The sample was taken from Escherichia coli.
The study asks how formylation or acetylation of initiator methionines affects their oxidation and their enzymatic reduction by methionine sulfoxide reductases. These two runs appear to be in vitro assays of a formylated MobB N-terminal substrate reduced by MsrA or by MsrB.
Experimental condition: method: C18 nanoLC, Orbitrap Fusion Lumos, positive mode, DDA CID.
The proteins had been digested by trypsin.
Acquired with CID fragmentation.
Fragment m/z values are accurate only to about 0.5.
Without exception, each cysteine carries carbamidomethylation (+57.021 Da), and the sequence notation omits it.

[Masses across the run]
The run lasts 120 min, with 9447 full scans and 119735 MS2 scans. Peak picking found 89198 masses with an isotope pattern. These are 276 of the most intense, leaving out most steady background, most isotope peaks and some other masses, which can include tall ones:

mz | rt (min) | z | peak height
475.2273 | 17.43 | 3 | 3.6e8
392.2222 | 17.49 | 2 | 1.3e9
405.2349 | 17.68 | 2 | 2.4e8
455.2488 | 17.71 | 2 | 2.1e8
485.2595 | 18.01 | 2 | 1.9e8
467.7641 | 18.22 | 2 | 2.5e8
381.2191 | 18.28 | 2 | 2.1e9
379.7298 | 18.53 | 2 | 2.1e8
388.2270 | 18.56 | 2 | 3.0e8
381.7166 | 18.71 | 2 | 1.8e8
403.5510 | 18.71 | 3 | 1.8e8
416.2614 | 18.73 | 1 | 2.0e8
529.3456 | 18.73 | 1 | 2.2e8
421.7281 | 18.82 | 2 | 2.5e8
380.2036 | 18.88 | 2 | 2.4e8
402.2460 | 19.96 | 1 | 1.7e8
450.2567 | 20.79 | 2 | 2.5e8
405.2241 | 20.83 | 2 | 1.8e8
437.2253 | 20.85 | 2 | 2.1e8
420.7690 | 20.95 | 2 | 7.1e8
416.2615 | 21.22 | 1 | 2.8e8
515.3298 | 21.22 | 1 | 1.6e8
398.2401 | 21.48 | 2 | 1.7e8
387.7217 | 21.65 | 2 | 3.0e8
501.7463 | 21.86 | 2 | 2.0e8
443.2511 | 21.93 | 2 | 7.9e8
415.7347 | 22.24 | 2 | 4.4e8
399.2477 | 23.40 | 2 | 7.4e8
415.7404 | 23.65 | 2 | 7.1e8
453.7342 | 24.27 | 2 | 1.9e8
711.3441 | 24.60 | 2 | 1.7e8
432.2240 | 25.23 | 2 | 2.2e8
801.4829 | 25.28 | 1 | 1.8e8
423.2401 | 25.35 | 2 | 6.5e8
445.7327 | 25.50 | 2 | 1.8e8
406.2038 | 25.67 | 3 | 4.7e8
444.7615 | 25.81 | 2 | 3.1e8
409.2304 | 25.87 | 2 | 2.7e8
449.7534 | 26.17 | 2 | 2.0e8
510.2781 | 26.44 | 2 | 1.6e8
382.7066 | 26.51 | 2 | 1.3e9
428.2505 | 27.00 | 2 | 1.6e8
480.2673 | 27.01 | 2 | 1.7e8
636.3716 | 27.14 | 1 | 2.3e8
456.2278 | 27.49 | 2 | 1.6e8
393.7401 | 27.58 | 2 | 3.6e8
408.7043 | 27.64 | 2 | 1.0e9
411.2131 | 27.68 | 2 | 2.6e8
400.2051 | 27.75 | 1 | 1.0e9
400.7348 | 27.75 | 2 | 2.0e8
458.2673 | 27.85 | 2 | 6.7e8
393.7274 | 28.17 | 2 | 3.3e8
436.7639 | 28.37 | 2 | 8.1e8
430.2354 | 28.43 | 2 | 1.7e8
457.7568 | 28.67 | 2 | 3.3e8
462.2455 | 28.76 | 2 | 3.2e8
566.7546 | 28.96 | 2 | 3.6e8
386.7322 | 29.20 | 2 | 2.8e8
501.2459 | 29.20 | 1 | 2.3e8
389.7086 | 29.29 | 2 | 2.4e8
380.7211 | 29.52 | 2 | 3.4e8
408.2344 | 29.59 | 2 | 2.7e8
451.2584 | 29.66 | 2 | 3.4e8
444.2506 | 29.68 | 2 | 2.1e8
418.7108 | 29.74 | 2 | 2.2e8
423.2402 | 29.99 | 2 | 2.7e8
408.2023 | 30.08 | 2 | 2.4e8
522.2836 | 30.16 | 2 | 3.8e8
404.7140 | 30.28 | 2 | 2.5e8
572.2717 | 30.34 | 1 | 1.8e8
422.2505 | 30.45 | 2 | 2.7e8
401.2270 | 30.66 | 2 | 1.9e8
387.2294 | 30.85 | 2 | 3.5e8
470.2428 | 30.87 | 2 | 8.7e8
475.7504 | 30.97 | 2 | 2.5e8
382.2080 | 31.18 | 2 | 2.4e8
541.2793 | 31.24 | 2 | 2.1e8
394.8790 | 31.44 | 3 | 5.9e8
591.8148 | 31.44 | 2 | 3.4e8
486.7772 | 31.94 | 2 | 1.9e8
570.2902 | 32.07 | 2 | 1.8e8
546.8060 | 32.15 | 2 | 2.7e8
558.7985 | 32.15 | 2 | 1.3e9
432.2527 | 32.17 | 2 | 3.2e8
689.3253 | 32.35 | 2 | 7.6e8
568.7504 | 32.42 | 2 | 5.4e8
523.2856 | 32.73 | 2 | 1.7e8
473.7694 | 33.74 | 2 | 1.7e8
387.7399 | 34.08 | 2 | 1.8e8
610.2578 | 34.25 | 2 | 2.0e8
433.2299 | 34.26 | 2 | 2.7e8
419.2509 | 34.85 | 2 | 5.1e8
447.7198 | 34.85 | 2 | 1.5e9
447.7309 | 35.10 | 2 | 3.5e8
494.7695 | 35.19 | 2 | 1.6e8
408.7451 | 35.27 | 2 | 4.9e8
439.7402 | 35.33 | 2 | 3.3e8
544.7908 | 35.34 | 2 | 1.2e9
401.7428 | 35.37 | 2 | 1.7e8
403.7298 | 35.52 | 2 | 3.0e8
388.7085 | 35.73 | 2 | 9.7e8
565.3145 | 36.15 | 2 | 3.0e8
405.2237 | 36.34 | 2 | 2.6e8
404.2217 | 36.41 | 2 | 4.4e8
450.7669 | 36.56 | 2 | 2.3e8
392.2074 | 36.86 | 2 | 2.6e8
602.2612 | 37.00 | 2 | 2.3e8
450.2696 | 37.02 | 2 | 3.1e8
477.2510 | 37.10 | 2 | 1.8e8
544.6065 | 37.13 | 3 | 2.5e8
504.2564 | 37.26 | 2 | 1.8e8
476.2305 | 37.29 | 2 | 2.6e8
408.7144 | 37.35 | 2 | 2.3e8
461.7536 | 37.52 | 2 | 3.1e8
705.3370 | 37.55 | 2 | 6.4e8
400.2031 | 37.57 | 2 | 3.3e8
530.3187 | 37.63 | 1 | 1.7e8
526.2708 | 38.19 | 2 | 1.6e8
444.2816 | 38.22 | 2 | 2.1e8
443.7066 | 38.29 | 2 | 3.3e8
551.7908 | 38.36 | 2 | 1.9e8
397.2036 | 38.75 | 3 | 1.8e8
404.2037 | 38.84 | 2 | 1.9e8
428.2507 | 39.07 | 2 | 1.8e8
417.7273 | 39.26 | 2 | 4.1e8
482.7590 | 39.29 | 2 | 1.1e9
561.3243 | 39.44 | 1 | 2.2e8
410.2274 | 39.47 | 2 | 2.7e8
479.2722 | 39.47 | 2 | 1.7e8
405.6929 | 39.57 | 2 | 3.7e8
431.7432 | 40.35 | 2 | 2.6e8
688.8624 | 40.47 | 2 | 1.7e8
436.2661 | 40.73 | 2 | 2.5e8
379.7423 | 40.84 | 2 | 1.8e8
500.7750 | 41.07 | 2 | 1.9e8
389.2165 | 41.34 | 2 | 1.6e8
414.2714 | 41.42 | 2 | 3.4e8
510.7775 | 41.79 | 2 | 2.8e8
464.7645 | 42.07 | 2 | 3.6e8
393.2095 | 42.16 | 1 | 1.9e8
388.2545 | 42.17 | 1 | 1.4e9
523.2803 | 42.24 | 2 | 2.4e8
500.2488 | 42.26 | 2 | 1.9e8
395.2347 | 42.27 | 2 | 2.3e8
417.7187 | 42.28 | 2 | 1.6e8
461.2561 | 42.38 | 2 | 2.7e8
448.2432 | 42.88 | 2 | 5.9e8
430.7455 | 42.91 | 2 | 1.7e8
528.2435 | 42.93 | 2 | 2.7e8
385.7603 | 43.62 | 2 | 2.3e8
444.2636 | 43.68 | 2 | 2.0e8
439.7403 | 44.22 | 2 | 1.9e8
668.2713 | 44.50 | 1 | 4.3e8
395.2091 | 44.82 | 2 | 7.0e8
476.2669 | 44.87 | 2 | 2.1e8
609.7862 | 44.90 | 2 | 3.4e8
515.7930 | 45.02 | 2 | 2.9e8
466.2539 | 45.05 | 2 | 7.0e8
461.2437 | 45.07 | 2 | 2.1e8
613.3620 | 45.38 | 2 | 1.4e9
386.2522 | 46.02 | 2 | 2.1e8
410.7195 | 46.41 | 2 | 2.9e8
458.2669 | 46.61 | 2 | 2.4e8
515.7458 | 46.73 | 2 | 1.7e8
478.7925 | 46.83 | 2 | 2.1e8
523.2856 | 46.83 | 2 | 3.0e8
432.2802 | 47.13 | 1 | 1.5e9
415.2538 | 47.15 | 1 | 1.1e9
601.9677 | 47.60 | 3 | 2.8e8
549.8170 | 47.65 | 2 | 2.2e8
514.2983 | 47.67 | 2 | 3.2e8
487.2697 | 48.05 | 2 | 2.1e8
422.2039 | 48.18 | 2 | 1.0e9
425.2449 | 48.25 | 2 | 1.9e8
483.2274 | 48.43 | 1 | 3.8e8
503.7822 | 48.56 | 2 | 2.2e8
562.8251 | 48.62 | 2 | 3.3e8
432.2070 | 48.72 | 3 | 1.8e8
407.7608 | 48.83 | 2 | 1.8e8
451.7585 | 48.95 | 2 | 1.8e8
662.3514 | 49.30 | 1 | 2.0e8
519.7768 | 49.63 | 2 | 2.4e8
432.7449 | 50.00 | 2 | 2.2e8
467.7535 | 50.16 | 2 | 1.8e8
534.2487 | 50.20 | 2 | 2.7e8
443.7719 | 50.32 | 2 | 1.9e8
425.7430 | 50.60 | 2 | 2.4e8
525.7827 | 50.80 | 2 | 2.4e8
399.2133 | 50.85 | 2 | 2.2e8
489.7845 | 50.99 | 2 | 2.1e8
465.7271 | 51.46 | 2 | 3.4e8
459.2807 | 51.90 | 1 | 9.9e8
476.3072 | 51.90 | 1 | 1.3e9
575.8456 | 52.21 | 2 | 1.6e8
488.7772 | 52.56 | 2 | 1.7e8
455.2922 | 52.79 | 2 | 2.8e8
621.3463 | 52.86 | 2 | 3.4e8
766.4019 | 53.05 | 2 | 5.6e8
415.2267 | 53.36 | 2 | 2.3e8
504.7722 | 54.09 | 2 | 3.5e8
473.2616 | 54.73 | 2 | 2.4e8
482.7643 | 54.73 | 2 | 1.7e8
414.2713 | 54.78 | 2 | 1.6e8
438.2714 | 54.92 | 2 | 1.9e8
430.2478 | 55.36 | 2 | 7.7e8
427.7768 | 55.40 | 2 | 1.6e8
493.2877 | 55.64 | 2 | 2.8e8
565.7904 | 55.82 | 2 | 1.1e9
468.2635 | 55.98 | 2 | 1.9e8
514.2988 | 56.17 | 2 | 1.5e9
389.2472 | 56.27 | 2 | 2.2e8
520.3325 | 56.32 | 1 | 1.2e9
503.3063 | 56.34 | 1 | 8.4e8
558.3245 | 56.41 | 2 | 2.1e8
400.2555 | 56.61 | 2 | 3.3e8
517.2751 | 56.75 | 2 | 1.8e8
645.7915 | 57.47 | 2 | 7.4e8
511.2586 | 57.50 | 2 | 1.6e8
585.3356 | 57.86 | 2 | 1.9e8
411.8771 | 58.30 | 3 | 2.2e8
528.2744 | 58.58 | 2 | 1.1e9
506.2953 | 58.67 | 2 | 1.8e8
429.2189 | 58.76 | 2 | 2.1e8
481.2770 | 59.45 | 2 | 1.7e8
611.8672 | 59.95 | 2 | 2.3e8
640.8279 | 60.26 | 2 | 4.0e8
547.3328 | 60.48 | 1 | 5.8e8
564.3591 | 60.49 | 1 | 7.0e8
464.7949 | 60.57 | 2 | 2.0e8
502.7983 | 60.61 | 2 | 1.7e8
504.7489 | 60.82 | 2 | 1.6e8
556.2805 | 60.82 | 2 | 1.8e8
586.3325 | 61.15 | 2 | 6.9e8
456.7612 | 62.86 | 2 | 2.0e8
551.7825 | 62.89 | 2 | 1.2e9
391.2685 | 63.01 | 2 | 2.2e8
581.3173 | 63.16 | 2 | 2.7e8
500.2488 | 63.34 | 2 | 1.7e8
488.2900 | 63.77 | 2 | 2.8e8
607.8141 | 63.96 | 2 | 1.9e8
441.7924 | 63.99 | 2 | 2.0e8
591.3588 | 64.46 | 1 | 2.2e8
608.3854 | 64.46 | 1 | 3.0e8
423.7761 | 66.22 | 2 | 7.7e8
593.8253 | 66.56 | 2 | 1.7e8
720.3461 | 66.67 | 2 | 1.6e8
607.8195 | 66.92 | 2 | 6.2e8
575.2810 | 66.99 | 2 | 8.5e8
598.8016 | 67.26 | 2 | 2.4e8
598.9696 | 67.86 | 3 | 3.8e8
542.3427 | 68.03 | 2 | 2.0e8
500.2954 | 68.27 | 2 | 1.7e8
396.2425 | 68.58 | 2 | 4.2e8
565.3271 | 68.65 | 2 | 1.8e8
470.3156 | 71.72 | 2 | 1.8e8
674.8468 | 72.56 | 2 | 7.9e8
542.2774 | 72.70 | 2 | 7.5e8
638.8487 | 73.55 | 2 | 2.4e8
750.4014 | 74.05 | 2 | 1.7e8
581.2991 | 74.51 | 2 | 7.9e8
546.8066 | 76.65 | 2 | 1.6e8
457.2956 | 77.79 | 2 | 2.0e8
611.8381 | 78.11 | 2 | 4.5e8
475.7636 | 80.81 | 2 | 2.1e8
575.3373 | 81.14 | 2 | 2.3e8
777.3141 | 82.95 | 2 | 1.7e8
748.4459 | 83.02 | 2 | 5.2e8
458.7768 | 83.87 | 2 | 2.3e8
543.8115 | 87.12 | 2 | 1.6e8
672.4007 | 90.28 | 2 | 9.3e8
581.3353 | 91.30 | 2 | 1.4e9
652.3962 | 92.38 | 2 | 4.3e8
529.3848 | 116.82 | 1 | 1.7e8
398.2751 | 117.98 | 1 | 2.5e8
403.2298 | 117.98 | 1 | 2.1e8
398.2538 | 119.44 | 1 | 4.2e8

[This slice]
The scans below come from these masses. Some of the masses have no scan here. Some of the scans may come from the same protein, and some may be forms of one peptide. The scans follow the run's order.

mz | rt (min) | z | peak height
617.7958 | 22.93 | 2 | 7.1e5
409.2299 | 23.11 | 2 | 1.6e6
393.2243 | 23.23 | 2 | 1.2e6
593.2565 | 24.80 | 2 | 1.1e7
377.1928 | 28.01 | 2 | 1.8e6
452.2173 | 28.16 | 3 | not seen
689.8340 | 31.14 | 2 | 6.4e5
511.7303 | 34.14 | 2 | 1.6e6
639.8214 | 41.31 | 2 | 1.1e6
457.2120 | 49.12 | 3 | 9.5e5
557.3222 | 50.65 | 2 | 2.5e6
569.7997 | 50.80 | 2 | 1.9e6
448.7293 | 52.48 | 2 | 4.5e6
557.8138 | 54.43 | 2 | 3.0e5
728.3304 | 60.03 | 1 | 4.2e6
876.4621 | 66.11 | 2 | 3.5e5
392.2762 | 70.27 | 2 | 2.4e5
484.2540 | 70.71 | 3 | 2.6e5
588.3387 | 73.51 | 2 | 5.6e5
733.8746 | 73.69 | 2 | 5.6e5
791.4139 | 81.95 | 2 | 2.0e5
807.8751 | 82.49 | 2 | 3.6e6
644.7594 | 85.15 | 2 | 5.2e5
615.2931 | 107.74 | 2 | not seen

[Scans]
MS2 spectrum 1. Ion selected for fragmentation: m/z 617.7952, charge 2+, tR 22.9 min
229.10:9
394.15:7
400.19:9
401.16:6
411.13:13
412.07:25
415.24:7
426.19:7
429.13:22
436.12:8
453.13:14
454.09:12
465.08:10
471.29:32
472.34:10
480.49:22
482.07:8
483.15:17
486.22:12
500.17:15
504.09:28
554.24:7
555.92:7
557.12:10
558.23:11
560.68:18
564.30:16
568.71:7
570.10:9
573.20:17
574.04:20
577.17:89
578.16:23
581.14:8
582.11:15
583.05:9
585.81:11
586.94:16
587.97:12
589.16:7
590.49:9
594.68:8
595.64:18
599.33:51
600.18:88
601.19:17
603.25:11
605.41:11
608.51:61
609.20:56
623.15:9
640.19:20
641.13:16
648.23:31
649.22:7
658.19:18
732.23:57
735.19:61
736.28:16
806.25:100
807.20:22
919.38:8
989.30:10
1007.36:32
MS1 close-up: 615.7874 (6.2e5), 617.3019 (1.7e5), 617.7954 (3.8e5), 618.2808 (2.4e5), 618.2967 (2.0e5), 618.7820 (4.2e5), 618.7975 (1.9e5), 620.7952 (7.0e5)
Fragment annotation: 411.13: b_5-H2O, 412.07: b_5-NH3, 429.13: b_5, 482.07: b_6-H2O, 483.15: b_6-NH3, 500.17: b_6, 570.10: b_7-NH3, 577.17: y_5, 578.16: y_5 13C, 608.51: precursor-H2O 2+, 640.19: b_8-H2O, 648.23: y_6, 649.22: y_6 13C, 658.19: b_8, 735.19: y_7, 736.28: y_7 13C, 806.25: y_8, 807.20: y_8 13C, 919.38: y_9
Rank 1: GSGNIASAPAM[+15.9949]SR
P(correct): 0.99

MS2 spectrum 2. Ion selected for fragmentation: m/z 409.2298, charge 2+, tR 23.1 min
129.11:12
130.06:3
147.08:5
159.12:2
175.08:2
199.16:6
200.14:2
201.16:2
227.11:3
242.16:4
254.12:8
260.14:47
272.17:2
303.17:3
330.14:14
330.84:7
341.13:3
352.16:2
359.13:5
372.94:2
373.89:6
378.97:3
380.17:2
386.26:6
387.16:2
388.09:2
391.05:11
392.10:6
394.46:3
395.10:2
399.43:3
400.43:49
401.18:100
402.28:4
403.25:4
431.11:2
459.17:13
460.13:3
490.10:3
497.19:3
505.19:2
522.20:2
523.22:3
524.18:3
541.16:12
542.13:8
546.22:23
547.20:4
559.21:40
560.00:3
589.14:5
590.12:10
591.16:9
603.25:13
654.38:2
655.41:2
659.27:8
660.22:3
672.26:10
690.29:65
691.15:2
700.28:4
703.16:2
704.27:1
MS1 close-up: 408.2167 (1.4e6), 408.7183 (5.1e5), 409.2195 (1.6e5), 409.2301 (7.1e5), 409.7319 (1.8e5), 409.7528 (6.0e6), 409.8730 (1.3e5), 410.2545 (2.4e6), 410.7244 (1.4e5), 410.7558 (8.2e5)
Fragment annotation: 175.08: y_1, 254.12: b_3-H2O, 272.17: b_3, 303.17: y_2, 330.14: y_6 2+, 341.13: b_4-H2O, 359.13: b_4, 400.43: precursor-H2O 2+, 401.18: precursor-NH3 2+, 459.17: y_4, 460.13: y_4 13C, 497.19: b_6-H2O, 546.22: y_5, 547.20: y_5 13C, 659.27: y_6, 660.22: y_6 13C
Rank 1: ASISGVQR
P(correct): 0.99

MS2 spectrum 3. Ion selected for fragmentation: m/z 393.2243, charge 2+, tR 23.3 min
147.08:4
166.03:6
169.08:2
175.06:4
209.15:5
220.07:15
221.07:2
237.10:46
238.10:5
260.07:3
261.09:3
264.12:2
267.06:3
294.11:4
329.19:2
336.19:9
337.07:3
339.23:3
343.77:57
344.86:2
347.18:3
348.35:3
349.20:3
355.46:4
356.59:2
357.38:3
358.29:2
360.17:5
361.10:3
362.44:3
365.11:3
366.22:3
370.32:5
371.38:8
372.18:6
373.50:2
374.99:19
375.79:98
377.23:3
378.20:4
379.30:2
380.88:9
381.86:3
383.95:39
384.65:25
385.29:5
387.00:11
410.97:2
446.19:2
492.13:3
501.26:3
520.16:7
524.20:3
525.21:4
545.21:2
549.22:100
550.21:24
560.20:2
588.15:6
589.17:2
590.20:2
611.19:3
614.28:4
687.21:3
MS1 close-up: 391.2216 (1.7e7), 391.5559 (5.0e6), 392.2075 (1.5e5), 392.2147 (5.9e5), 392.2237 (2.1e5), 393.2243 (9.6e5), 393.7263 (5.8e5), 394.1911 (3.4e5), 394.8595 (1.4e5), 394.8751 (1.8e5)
Fragment annotation: 175.06: y_1, 209.15: a_2, 220.07: b_2-NH3, 237.10: b_2, 294.11: b_3, 343.77: y_6 2+, 347.18: b_4-H2O, 365.11: b_4, 383.95: precursor-H2O 2+, 549.22: y_5, 550.21: y_5 13C, 611.19: b_6
Rank 1: VHGAFVR
P(correct): 0.95

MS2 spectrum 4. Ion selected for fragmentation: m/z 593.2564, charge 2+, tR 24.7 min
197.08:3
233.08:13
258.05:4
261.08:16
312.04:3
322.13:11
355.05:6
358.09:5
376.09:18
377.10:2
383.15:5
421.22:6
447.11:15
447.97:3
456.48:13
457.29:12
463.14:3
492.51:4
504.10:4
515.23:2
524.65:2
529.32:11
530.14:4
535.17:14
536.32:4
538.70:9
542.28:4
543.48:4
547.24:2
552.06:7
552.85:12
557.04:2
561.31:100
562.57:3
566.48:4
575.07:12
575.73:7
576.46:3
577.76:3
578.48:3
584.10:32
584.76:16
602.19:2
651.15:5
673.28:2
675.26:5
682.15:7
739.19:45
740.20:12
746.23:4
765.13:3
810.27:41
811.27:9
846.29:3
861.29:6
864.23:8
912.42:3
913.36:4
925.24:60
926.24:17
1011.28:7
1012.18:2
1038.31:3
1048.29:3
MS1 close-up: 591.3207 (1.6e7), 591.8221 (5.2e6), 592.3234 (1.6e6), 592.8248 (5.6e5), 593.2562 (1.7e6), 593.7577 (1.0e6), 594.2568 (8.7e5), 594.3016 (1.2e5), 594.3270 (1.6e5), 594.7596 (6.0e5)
Fragment annotation: 233.08: a_2, 261.08: b_2, 358.09: b_3-H2O, 376.09: b_3, 377.10: b_3 13C, 447.11: b_4, 447.97: b_4 13C, 463.14: y_8 2+, 504.10: b_5, 584.10: precursor-H2O 2+, 682.15: y_5, 739.19: y_6, 740.20: y_6 13C, 810.27: y_7, 811.27: y_7 13C, 925.24: y_8, 926.24: y_8 13C, 1011.28: b_9, 1012.18: b_9 13C, 1038.31: y_9
Rank 1: M[+15.9949]LDAGM[+31.9898]NVMR
P(correct): 0.65
Next best: M[+15.9949]LDAGMNVM[+31.9898]R, 0.25
The fragments leave the site open.

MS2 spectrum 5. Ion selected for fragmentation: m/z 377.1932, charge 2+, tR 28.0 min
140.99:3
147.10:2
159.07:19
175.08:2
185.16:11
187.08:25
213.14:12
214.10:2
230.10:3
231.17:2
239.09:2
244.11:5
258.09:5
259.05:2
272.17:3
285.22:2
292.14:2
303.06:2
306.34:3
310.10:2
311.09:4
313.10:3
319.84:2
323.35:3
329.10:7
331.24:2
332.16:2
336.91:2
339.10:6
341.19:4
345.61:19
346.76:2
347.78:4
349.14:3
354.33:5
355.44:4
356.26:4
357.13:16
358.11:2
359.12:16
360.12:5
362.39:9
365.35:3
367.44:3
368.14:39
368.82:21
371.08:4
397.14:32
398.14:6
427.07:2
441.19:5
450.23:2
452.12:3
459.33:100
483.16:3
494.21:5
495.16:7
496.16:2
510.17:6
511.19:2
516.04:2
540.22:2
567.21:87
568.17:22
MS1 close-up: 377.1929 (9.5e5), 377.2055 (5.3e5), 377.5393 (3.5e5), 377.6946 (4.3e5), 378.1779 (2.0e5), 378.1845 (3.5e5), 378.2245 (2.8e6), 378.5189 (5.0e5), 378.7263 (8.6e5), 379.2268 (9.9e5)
Fragment annotation: 159.07: a_2, 187.08: b_2, 244.11: b_3, 310.10: y_2, 339.10: b_4-H2O, 357.13: b_4, 358.11: b_4 13C, 368.14: precursor-H2O 2+, 397.14: y_3, 398.14: y_3 13C, 510.17: y_4, 511.19: y_4 13C, 567.21: y_5, 568.17: y_5 13C
Rank 1: DAGISYK
P(correct): 0.99

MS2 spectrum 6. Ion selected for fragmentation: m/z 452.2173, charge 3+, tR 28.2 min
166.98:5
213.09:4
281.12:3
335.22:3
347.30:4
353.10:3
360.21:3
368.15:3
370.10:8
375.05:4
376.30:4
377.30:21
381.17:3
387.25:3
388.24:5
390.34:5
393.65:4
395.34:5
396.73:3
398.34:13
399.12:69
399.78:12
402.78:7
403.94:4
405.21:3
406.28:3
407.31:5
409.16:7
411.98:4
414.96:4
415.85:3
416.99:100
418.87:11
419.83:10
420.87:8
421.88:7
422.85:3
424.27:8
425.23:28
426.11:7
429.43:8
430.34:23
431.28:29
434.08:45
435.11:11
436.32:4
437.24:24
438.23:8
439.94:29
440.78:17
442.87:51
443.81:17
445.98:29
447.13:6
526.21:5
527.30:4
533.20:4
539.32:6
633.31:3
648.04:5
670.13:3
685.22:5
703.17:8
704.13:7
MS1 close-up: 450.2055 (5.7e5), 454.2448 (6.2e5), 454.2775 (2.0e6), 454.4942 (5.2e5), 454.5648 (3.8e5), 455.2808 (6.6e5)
Fragment annotation: -
Rank 1: unknown

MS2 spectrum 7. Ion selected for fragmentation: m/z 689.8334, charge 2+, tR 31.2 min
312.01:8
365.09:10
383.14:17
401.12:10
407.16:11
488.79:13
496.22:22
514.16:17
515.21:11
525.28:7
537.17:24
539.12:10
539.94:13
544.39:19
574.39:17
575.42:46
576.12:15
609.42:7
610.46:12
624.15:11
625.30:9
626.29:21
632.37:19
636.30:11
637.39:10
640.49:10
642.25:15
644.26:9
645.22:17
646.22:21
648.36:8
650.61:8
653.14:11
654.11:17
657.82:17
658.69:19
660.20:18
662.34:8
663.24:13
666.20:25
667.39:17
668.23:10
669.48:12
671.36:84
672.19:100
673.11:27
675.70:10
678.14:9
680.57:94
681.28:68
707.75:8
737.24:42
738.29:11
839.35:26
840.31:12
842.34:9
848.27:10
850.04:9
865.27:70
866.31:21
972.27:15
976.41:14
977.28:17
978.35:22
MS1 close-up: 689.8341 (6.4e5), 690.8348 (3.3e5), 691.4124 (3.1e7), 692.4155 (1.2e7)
Fragment annotation: 312.01: b_3-H2O, 383.14: b_4-H2O, 401.12: b_4, 496.22: b_5-H2O, 514.16: b_5, 525.28: y_9 2+, 537.17: y_4, 642.25: b_6, 648.36: y_5-H2O, 666.20: y_5, 680.57: precursor-H2O 2+, 737.24: y_6, 738.29: y_6 13C, 842.34: b_8, 848.27: y_7-NH3, 865.27: y_7, 866.31: y_7 13C, 978.35: y_8
Rank 1: EVTAIQAENM[+15.9949]TR
P(correct): 0.99

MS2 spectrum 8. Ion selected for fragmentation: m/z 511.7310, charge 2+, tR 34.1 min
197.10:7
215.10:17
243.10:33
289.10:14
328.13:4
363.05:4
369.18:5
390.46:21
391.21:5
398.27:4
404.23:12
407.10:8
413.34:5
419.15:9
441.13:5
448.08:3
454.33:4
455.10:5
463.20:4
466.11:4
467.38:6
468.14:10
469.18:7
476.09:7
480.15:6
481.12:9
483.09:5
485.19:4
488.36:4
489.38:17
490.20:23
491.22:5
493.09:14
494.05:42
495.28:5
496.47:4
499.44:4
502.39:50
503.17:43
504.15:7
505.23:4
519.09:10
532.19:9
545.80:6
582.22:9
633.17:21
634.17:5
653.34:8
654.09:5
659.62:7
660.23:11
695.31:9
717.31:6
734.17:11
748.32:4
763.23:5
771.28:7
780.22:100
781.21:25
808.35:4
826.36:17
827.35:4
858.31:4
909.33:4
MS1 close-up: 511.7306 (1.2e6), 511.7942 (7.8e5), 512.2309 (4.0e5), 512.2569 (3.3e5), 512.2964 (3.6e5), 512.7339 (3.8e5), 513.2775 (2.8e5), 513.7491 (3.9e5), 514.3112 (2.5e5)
Fragment annotation: 215.10: a_2, 243.10: b_2, 289.10: y_2, 404.23: y_3, 502.39: precursor-H2O 2+, 519.09: y_4, 633.17: y_5, 634.17: y_5 13C, 717.31: b_6-NH3, 734.17: b_6, 763.23: y_6-NH3, 780.22: y_6, 781.21: y_6 13C, 909.33: y_7
Rank 1: LEFNN[+0.9840]DNR
P(correct): 0.70
Next best: LEFN[+0.9840]NDNR, 0.30
The fragments leave the site open.

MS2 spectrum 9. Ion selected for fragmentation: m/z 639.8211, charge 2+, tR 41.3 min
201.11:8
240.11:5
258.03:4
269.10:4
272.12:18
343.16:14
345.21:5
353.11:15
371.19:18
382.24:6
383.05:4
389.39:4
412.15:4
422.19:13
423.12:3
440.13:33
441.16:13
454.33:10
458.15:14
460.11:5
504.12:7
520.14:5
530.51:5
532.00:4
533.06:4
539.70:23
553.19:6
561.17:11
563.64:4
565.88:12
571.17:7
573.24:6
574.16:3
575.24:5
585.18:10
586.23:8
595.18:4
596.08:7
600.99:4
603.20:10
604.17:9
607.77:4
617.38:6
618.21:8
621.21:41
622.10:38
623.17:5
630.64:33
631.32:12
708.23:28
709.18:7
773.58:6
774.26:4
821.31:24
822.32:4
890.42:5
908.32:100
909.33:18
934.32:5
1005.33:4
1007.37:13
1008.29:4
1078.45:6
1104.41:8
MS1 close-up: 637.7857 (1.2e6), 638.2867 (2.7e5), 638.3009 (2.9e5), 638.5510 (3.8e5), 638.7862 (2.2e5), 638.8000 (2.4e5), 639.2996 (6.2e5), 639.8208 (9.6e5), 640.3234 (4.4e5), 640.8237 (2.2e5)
Fragment annotation: 201.11: b_2, 272.12: b_3, 343.16: a_4, 345.21: y_3, 353.11: b_4-H2O, 371.19: b_4, 440.13: b_5-H2O, 441.16: b_5-H2O 13C, 458.15: b_5, 460.11: y_4, 539.70: y_10 2+, 553.19: b_6-H2O, 561.17: y_5, 571.17: b_6, 630.64: precursor-H2O 2+, 708.23: y_6, 709.18: y_6 13C, 821.31: y_7, 822.32: y_7 13C, 890.42: y_8-H2O, 908.32: y_8, 909.33: y_8 13C, 934.32: b_9, 1005.33: b_10, 1007.37: y_9, 1008.29: y_9 13C, 1078.45: y_10, 1104.41: b_11
Rank 1: AEAVSIM[+15.9949]TDAVR
P(correct): 0.99

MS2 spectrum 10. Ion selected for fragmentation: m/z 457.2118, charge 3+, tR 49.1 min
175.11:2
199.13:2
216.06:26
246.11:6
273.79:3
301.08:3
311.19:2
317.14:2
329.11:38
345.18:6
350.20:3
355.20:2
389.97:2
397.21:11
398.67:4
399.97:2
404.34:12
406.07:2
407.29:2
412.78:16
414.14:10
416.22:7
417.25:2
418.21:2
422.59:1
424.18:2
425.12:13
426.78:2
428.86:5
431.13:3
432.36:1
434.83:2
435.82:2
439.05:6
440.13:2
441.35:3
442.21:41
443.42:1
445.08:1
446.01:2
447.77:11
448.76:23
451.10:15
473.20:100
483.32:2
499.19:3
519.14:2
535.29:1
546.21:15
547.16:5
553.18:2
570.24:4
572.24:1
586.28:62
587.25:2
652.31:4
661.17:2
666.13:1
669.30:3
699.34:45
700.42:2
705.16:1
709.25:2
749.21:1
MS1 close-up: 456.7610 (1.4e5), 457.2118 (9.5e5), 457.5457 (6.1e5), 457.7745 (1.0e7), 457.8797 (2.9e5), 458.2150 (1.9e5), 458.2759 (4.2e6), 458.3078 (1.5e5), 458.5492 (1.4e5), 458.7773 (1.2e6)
Fragment annotation: 273.79: y_6 2+, 301.08: b_2, 317.14: y_3, 355.20: y_7 2+, 412.78: b_6 2+, 414.14: y_4-H2O, 428.86: y_8 2+, 441.35: b_7 2+, 546.21: y_6, 547.16: y_6 13C, 709.25: y_7
Rank 1: YHVNFM[+31.9898]GGDLGK
P(correct): 0.40

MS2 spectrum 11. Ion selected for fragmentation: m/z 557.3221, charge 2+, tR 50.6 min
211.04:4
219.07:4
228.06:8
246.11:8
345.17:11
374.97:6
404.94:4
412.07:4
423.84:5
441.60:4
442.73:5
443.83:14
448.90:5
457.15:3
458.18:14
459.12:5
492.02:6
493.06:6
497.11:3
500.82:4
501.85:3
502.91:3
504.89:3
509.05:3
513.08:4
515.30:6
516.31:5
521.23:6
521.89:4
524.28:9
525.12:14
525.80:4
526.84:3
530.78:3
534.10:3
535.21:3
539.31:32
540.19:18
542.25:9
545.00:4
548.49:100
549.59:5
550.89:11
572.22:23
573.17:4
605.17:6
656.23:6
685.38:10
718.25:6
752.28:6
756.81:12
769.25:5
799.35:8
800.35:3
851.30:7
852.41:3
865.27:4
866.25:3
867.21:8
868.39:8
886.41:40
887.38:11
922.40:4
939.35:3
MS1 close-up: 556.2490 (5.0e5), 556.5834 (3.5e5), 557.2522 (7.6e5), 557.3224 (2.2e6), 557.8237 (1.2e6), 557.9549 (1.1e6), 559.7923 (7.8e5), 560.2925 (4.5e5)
Fragment annotation: 211.04: b_2-NH3, 228.06: b_2, 246.11: y_2, 345.17: y_3, 412.07: b_4-NH3, 443.83: y_8 2+, 458.18: y_4, 459.12: y_4 13C, 524.28: b_5-H2O, 525.12: b_5-NH3, 542.25: b_5, 548.49: precursor-H2O 2+, 572.22: y_5, 573.17: y_5 13C, 656.23: b_6, 685.38: y_6, 752.28: b_7-NH3, 769.25: b_7, 799.35: y_7, 800.35: y_7 13C, 851.30: b_8-NH3, 852.41: b_8-NH3 13C, 886.41: y_8, 887.38: y_8 13C, 922.40: b_9-NH3, 939.35: b_9
Rank 1: LNSNLNLVAR
P(correct): 0.99

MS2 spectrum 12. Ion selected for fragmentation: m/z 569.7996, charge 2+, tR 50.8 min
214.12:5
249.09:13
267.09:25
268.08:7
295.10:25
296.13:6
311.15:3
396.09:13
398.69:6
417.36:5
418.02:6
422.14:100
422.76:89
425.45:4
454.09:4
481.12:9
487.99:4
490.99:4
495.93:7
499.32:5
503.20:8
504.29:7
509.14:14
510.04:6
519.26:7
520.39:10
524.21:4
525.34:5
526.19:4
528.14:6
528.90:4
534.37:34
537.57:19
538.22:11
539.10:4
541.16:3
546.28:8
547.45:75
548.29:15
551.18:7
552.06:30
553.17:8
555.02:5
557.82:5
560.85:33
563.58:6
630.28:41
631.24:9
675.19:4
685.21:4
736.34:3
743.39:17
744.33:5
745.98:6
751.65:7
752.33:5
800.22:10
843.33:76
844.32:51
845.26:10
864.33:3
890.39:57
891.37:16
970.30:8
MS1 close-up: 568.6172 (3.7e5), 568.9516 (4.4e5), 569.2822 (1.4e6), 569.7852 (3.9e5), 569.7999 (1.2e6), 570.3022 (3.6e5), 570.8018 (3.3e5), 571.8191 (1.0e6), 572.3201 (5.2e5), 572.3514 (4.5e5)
Fragment annotation: 249.09: b_2, 396.09: b_3, 481.12: a_4, 499.32: y_5-NH3, 509.14: b_4, 510.04: b_4 13C, 519.26: y_10 2+, 538.22: a_5, 560.85: precursor-H2O 2+, 630.28: y_7, 631.24: y_7 13C, 736.34: b_7, 743.39: y_8, 744.33: y_8 13C, 864.33: b_8, 890.39: y_9, 891.37: y_9 13C
Rank 1: TM[+15.9949]FIGGLQGAK
P(correct): 0.99

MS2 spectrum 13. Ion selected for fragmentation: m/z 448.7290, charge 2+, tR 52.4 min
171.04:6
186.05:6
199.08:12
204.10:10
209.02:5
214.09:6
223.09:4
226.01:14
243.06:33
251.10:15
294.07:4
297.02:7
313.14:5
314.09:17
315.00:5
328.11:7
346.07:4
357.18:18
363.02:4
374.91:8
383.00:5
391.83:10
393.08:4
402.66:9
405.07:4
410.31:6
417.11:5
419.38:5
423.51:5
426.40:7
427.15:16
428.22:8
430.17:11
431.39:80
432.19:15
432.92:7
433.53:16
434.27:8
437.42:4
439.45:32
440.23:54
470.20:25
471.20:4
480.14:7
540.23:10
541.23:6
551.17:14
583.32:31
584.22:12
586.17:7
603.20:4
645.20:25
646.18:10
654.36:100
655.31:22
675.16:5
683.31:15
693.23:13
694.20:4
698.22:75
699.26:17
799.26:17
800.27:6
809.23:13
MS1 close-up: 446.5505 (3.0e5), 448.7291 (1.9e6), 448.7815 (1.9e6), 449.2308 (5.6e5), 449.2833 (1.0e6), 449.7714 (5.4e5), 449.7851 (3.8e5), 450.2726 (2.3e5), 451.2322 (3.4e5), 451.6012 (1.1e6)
Fragment annotation: 171.04: a_2, 186.05: y_2-H2O, 199.08: b_2, 204.10: y_2, 328.11: b_3-H2O, 346.07: b_3, 417.11: b_4, 439.45: precursor-H2O 2+, 480.14: y_4, 551.17: y_5, 675.16: b_6-H2O, 693.23: b_6, 694.20: b_6 13C, 698.22: y_6, 699.26: y_6 13C, 799.26: y_7, 800.27: y_7 13C
Rank 1: PTFAFEGK
P(correct): 0.80

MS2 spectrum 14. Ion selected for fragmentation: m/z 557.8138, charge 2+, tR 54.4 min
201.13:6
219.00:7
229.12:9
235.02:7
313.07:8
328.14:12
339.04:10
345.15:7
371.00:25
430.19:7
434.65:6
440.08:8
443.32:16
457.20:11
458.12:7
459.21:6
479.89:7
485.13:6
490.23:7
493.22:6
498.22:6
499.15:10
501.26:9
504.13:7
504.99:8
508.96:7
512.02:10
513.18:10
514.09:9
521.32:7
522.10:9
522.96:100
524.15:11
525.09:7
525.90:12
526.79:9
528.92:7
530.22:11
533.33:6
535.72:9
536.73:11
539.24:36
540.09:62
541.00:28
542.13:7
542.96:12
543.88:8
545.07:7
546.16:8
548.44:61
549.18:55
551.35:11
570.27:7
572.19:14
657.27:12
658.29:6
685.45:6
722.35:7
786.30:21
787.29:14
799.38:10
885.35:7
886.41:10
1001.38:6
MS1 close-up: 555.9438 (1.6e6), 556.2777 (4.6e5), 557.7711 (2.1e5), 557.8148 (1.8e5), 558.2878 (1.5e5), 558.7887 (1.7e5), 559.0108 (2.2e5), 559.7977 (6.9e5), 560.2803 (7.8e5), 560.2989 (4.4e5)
Against scan 11, this peptide measures about 0.98 Da heavier. Shared peaks include that scan's y_3, y_5, y_6, y_7 and y_8.
Fragment annotation: 201.13: a_2, 229.12: b_2, 328.14: y_3-NH3, 345.15: y_3, 430.19: b_4, 501.26: y_9 2+, 548.44: precursor-H2O 2+, 572.19: y_5, 657.27: b_6, 658.29: b_6 13C, 685.45: y_6, 799.38: y_7, 886.41: y_8, 1001.38: y_9
Rank 1: LN[+0.9840]SNLNLVAR
P(correct): 0.99

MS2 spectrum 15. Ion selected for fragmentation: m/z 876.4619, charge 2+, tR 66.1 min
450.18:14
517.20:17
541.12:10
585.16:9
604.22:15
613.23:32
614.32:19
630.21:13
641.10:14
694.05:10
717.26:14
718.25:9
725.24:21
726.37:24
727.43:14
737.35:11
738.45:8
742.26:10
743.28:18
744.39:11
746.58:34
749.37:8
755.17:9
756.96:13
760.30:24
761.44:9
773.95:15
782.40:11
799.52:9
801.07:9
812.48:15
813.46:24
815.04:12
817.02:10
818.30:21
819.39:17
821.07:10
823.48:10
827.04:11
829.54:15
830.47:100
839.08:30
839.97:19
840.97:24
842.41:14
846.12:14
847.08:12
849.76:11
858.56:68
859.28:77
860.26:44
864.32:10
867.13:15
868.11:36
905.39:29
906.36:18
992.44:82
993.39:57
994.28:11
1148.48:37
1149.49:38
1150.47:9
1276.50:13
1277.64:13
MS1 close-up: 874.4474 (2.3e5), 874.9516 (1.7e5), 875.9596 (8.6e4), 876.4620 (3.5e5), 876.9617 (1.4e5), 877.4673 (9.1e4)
Fragment annotation: 517.20: y_5, 604.22: b_5, 613.23: y_6-NH3, 630.21: y_6, 717.26: y_7, 742.26: b_7-H2O, 743.28: b_7-NH3, 744.39: b_7-NH3 13C, 746.58: y_15 2+, 760.30: b_7, 761.44: b_7 13C, 818.30: y_8, 905.39: y_9, 906.36: y_9 13C, 992.44: y_10, 993.39: y_10 13C, 1148.48: y_12, 1276.50: y_13, 1277.64: y_13 13C
Rank 1: LFSQQGVSSTSLGEIAK
P(correct): 0.99

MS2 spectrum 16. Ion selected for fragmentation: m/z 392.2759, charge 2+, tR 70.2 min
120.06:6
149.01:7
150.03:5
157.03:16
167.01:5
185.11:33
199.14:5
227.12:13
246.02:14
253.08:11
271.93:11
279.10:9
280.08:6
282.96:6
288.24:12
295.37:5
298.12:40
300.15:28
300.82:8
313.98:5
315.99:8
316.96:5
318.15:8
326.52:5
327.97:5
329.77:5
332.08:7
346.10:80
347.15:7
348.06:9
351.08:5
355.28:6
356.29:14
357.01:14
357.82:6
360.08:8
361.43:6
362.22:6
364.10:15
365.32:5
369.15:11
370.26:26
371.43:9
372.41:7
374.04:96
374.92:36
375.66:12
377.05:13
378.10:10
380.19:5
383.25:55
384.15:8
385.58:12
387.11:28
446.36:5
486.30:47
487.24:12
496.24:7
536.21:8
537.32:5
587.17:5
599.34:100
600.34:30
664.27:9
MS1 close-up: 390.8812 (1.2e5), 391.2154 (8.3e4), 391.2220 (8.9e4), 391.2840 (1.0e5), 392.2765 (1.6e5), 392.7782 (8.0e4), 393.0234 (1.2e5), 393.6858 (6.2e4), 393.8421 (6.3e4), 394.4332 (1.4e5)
Fragment annotation: 157.03: a_2 or y_1-H2O, 167.01: b_2-H2O, 185.11: b_2, 288.24: y_2, 298.12: b_3, 300.15: y_5 2+, 369.15: y_3-H2O or a_4, 383.25: precursor-H2O 2+, 387.11: y_3, 486.30: y_4, 487.24: y_4 13C, 496.24: b_5, 599.34: y_5, 600.34: y_5 13C
Rank 1: ALLVVLR
P(correct): 0.98

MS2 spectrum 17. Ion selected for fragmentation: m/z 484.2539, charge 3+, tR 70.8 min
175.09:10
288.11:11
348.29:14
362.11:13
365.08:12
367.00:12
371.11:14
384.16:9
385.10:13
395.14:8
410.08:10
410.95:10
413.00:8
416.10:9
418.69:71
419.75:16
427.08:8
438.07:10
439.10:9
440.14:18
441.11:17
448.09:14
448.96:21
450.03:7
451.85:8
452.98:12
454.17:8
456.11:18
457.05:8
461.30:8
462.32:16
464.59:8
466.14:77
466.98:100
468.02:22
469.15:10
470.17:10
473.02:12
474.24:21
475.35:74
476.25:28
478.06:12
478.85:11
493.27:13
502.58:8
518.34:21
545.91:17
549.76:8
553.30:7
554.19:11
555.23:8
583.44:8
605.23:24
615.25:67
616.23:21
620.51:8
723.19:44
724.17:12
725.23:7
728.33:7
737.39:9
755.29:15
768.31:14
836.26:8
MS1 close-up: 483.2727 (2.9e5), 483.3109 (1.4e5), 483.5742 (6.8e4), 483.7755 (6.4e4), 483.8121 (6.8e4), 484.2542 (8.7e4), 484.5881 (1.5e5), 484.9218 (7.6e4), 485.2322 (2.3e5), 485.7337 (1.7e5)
Fragment annotation: 175.09: y_1, 288.11: y_2, 362.11: b_6 2+, 365.08: y_6 2+, 416.10: y_3, 418.69: b_7 2+, 518.34: b_9 2+, 615.25: y_5, 616.23: y_5 13C, 723.19: b_6, 724.17: b_6 13C, 728.33: y_6, 836.26: b_7
Rank 1: M[+15.9949]GLQNYLQAQIR
P(correct): 0.90

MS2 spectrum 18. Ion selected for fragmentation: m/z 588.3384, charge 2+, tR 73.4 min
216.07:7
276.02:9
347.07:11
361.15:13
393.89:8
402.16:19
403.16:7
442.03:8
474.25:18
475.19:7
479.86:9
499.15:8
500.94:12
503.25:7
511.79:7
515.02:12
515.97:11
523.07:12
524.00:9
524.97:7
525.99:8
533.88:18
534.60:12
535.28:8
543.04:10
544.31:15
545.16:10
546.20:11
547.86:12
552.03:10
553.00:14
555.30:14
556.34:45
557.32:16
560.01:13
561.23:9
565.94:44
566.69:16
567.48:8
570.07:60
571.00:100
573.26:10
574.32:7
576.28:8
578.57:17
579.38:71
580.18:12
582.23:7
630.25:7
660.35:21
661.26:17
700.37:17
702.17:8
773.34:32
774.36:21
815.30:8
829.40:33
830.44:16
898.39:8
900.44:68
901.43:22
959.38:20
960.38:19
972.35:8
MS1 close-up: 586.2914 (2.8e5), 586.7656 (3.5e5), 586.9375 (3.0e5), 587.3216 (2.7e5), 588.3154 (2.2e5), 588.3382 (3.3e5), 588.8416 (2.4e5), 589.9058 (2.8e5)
Fragment annotation: 276.02: b_2, 347.07: b_3, 361.15: y_3, 474.25: y_4, 475.19: y_4 13C, 579.38: precursor-H2O 2+, 700.37: y_6, 702.17: b_6, 815.30: b_7, 829.40: y_7, 830.44: y_7 13C, 898.39: b_8-H2O, 900.44: y_8, 901.43: y_8 13C
Rank 1: M[+15.9949]QAEILLTLK
P(correct): 0.99

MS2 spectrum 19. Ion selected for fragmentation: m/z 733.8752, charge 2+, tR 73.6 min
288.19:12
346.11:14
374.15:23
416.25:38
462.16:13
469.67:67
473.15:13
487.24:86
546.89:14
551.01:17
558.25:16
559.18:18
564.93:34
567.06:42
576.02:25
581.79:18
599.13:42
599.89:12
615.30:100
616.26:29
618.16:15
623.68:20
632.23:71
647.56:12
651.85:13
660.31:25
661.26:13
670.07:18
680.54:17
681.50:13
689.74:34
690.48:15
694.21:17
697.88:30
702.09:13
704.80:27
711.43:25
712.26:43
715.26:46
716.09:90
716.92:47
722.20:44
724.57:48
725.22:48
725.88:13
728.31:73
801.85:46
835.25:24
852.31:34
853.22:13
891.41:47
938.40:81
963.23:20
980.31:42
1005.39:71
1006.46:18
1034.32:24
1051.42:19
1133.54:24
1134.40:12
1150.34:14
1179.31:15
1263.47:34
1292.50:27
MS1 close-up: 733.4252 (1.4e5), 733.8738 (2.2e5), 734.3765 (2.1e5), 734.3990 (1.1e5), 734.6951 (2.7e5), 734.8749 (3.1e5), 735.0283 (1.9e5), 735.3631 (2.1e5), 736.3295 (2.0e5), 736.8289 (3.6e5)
Compared with scan 17, the neutral mass is about 16.00 Da heavier. Recurring here: scan 17's y_2, y_3, y_5 and y_6. Moved by the same mass: scan 17's b_7 to 852.31.
Fragment annotation: 288.19: y_2, 416.25: y_3, 462.16: b_4, 487.24: y_4, 558.25: b_5-H2O, 559.18: b_5-NH3, 576.02: b_5, 615.30: y_5, 616.26: y_5 13C, 623.68: y_10 2+, 722.20: b_6-NH3, 724.57: precursor-H2O 2+, 728.31: y_6, 835.25: b_7-NH3, 852.31: b_7, 853.22: b_7 13C, 891.41: y_7, 980.31: b_8, 1005.39: y_8, 1006.46: y_8 13C, 1034.32: b_9-NH3, 1051.42: b_9, 1133.54: y_9, 1134.40: y_9 13C, 1292.50: b_11
Rank 1: M[+31.9898]GLQNYLQAQIR
P(correct): 0.80

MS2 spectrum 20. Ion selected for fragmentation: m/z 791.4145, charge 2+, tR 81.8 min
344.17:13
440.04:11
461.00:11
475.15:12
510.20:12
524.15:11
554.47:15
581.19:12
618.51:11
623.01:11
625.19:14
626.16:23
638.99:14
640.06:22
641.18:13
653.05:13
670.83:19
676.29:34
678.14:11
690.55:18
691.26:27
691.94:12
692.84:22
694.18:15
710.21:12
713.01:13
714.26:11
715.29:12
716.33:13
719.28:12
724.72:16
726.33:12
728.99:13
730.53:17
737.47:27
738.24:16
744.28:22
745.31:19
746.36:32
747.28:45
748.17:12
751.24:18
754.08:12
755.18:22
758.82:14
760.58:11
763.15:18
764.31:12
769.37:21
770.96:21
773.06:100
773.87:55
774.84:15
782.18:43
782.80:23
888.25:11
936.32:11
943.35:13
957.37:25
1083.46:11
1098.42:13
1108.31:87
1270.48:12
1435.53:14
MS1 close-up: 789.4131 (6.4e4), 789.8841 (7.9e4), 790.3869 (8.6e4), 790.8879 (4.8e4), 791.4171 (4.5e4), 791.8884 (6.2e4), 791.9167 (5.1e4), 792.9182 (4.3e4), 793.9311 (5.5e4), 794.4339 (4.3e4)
Fragment annotation: 510.20: y_4, 625.19: y_5, 782.18: precursor-H2O 2+, 957.37: b_9, 1098.42: y_9, 1270.48: y_11, 1435.53: b_13
Rank 1: VVITATQMLDSM[+31.9898]IK
P(correct): 0.35

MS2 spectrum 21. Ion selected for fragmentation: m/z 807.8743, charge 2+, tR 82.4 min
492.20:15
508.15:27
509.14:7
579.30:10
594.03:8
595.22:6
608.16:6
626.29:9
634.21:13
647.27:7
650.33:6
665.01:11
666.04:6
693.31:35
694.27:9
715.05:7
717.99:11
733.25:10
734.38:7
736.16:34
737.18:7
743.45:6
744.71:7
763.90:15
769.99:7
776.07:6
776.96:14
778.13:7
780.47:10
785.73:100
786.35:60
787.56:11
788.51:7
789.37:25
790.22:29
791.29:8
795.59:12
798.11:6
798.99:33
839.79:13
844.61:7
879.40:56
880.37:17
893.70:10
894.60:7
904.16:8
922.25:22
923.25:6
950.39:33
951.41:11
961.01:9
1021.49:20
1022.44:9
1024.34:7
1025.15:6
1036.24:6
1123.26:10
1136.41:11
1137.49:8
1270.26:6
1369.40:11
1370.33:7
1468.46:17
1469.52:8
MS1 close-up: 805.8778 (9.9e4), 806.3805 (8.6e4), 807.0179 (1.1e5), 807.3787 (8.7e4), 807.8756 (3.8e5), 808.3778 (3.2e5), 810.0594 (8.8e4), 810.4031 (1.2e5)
Fragment annotation: 492.20: y_4, 579.30: y_5, 594.03: b_5, 647.27: b_6-H2O, 650.33: y_11 2+, 665.01: b_6, 666.04: b_6 13C, 693.31: y_6, 694.27: y_6 13C, 736.16: b_7, 737.18: b_7 13C, 798.99: precursor-H2O 2+, 879.40: y_7, 880.37: y_7 13C, 904.16: b_8-H2O, 922.25: b_8, 923.25: b_8 13C, 950.39: y_8, 951.41: y_8 13C, 1021.49: y_9, 1022.44: y_9 13C, 1036.24: b_9, 1123.26: b_10, 1136.41: y_10, 1137.49: y_10 13C, 1270.26: b_11, 1369.40: b_12, 1370.33: b_12 13C, 1468.46: b_13, 1469.52: b_13 13C
Rank 1: GEEYDAAWNSFVVK
P(correct): 0.99

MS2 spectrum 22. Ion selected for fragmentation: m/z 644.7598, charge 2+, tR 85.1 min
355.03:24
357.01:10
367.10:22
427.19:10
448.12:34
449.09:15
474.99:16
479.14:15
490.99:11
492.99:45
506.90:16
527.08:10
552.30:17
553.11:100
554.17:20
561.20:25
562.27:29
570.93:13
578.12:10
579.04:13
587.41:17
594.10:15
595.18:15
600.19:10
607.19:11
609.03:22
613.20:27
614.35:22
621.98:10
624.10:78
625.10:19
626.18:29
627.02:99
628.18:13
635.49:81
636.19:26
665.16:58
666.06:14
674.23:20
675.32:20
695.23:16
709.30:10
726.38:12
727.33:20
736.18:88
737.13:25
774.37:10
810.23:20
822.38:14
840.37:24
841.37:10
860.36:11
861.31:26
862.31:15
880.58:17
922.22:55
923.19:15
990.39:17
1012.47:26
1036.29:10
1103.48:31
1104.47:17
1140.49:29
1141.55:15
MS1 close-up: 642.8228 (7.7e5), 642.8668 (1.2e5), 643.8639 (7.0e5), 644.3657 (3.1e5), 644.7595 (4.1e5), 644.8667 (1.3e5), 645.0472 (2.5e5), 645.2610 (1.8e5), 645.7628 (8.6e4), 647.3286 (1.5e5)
Compared with scan 21, this peptide measures about 326.23 Da lighter. Recurring here: that scan's b_5, b_6, b_7, b_8 and b_9. Moved by the same mass: that scan's y_6 to 367.10 (y_3 here), y_7 to 553.11 (y_4 here), y_8 to 624.10 (y_5 here), y_9 to 695.23 (y_6 here), y_10 to 810.23 (y_7 here).
Fragment annotation: 367.10: y_3, 479.14: b_4, 553.11: y_4, 554.17: y_4 13C, 594.10: b_5, 607.19: y_5-NH3, 624.10: y_5, 625.10: y_5 13C, 635.49: precursor-H2O 2+, 665.16: b_6, 666.06: b_6 13C, 695.23: y_6, 736.18: b_7, 737.13: b_7 13C, 810.23: y_7, 922.22: b_8, 923.19: b_8 13C, 1036.29: b_9
Rank 1: GEEYDAAWNSF
P(correct): 0.99

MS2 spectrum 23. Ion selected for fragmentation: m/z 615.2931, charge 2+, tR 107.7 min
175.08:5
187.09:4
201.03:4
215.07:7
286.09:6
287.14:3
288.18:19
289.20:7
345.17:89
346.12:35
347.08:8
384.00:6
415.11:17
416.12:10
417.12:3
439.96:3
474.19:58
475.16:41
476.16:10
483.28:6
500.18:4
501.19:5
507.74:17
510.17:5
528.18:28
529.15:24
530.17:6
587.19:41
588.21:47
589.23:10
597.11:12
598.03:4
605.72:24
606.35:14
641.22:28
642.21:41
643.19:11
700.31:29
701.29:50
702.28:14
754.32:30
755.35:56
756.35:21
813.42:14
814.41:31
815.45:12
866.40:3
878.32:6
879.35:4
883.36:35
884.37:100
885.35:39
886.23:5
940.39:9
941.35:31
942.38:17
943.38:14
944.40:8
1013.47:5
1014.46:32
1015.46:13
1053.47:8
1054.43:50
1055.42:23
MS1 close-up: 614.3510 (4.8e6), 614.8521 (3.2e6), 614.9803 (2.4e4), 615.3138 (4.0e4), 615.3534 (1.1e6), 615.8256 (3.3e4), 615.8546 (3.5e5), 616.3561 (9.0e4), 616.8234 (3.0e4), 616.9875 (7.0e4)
Fragment annotation: -
Rank 1: no confident match

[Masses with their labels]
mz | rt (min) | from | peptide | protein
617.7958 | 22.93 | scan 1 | GSGNIASAPAM[+15.9949]SR | cobT
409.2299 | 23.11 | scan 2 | ASISGVQR | ftsK
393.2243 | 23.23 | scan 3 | VHGAFVR | ftsK
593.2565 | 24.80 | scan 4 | M[+15.9949]LDAGM[+31.9898]NVMR (site uncertain) | pykF
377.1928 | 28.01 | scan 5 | DAGISYK | modE
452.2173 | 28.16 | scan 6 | unlabelled | -
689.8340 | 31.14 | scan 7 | EVTAIQAENM[+15.9949]TR | cobT
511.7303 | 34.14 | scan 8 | LEFNN[+0.9840]DNR (site uncertain) | pykF
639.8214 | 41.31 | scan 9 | AEAVSIM[+15.9949]TDAVR | yhjJ
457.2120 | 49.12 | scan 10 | YHVNFM[+31.9898]GGDLGK (only a guess) | dsbA, if the peptide is right
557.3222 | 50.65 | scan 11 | LNSNLNLVAR | yhjJ
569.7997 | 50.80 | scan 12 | TM[+15.9949]FIGGLQGAK | ybjX
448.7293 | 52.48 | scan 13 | PTFAFEGK (uncertain) | -
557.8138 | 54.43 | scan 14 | LN[+0.9840]SNLNLVAR | yhjJ
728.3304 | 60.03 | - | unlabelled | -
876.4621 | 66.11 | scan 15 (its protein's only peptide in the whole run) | LFSQQGVSSTSLGEIAK | acrR (rests on one peptide)
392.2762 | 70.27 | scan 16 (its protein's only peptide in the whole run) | ALLVVLR | uspB (rests on one peptide)
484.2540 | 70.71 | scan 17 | M[+15.9949]GLQNYLQAQIR | bfr
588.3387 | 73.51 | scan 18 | M[+15.9949]QAEILLTLK | modE
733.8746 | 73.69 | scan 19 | M[+31.9898]GLQNYLQAQIR (uncertain) | bfr, if the peptide is right
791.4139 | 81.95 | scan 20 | VVITATQMLDSM[+31.9898]IK (only a guess) | pykF, if the peptide is right
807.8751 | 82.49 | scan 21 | GEEYDAAWNSFVVK | dsbA
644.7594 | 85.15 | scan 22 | GEEYDAAWNSF | dsbA
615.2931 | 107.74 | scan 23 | unlabelled | -

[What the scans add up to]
- Scans 1 and 7: 2 peptides of Nicotinate-nucleotide--dimethylbenzimidazole phosphoribosyltransferase (cobT, Q8X8V0). These scans cover residues 83-94 and 134-146 of its 359 residues.
- Scans 2 and 3: 2 peptides of DNA translocase FtsK (ftsK, Q8X5H9). These scans cover residues 1230-1236 and 1295-1302 of its 1342 residues.
- Scans 4 and 8: 2 peptides of Pyruvate kinase I (pykF, P0AD62). These scans cover residues 23-32 and 343-350 of its 470 residues. Scan 20 may belong here too.
- Scans 5 and 18: 2 peptides of Transcriptional regulator ModE (modE, P0A9G9). These scans cover residues 1-10 and 40-46 of its 262 residues.
- Scans 9, 11 and 14: 2 peptides of Protein YhjJ (yhjJ, P37648). These scans cover residues 260-271 and 347-356 of its 498 residues.
- Scans 21 and 22: 2 peptides of Thiol:disulfide interchange protein DsbA (dsbA, P0AEG5). These scans cover residues 138-151 of its 208 residues. Scan 10 may belong here too.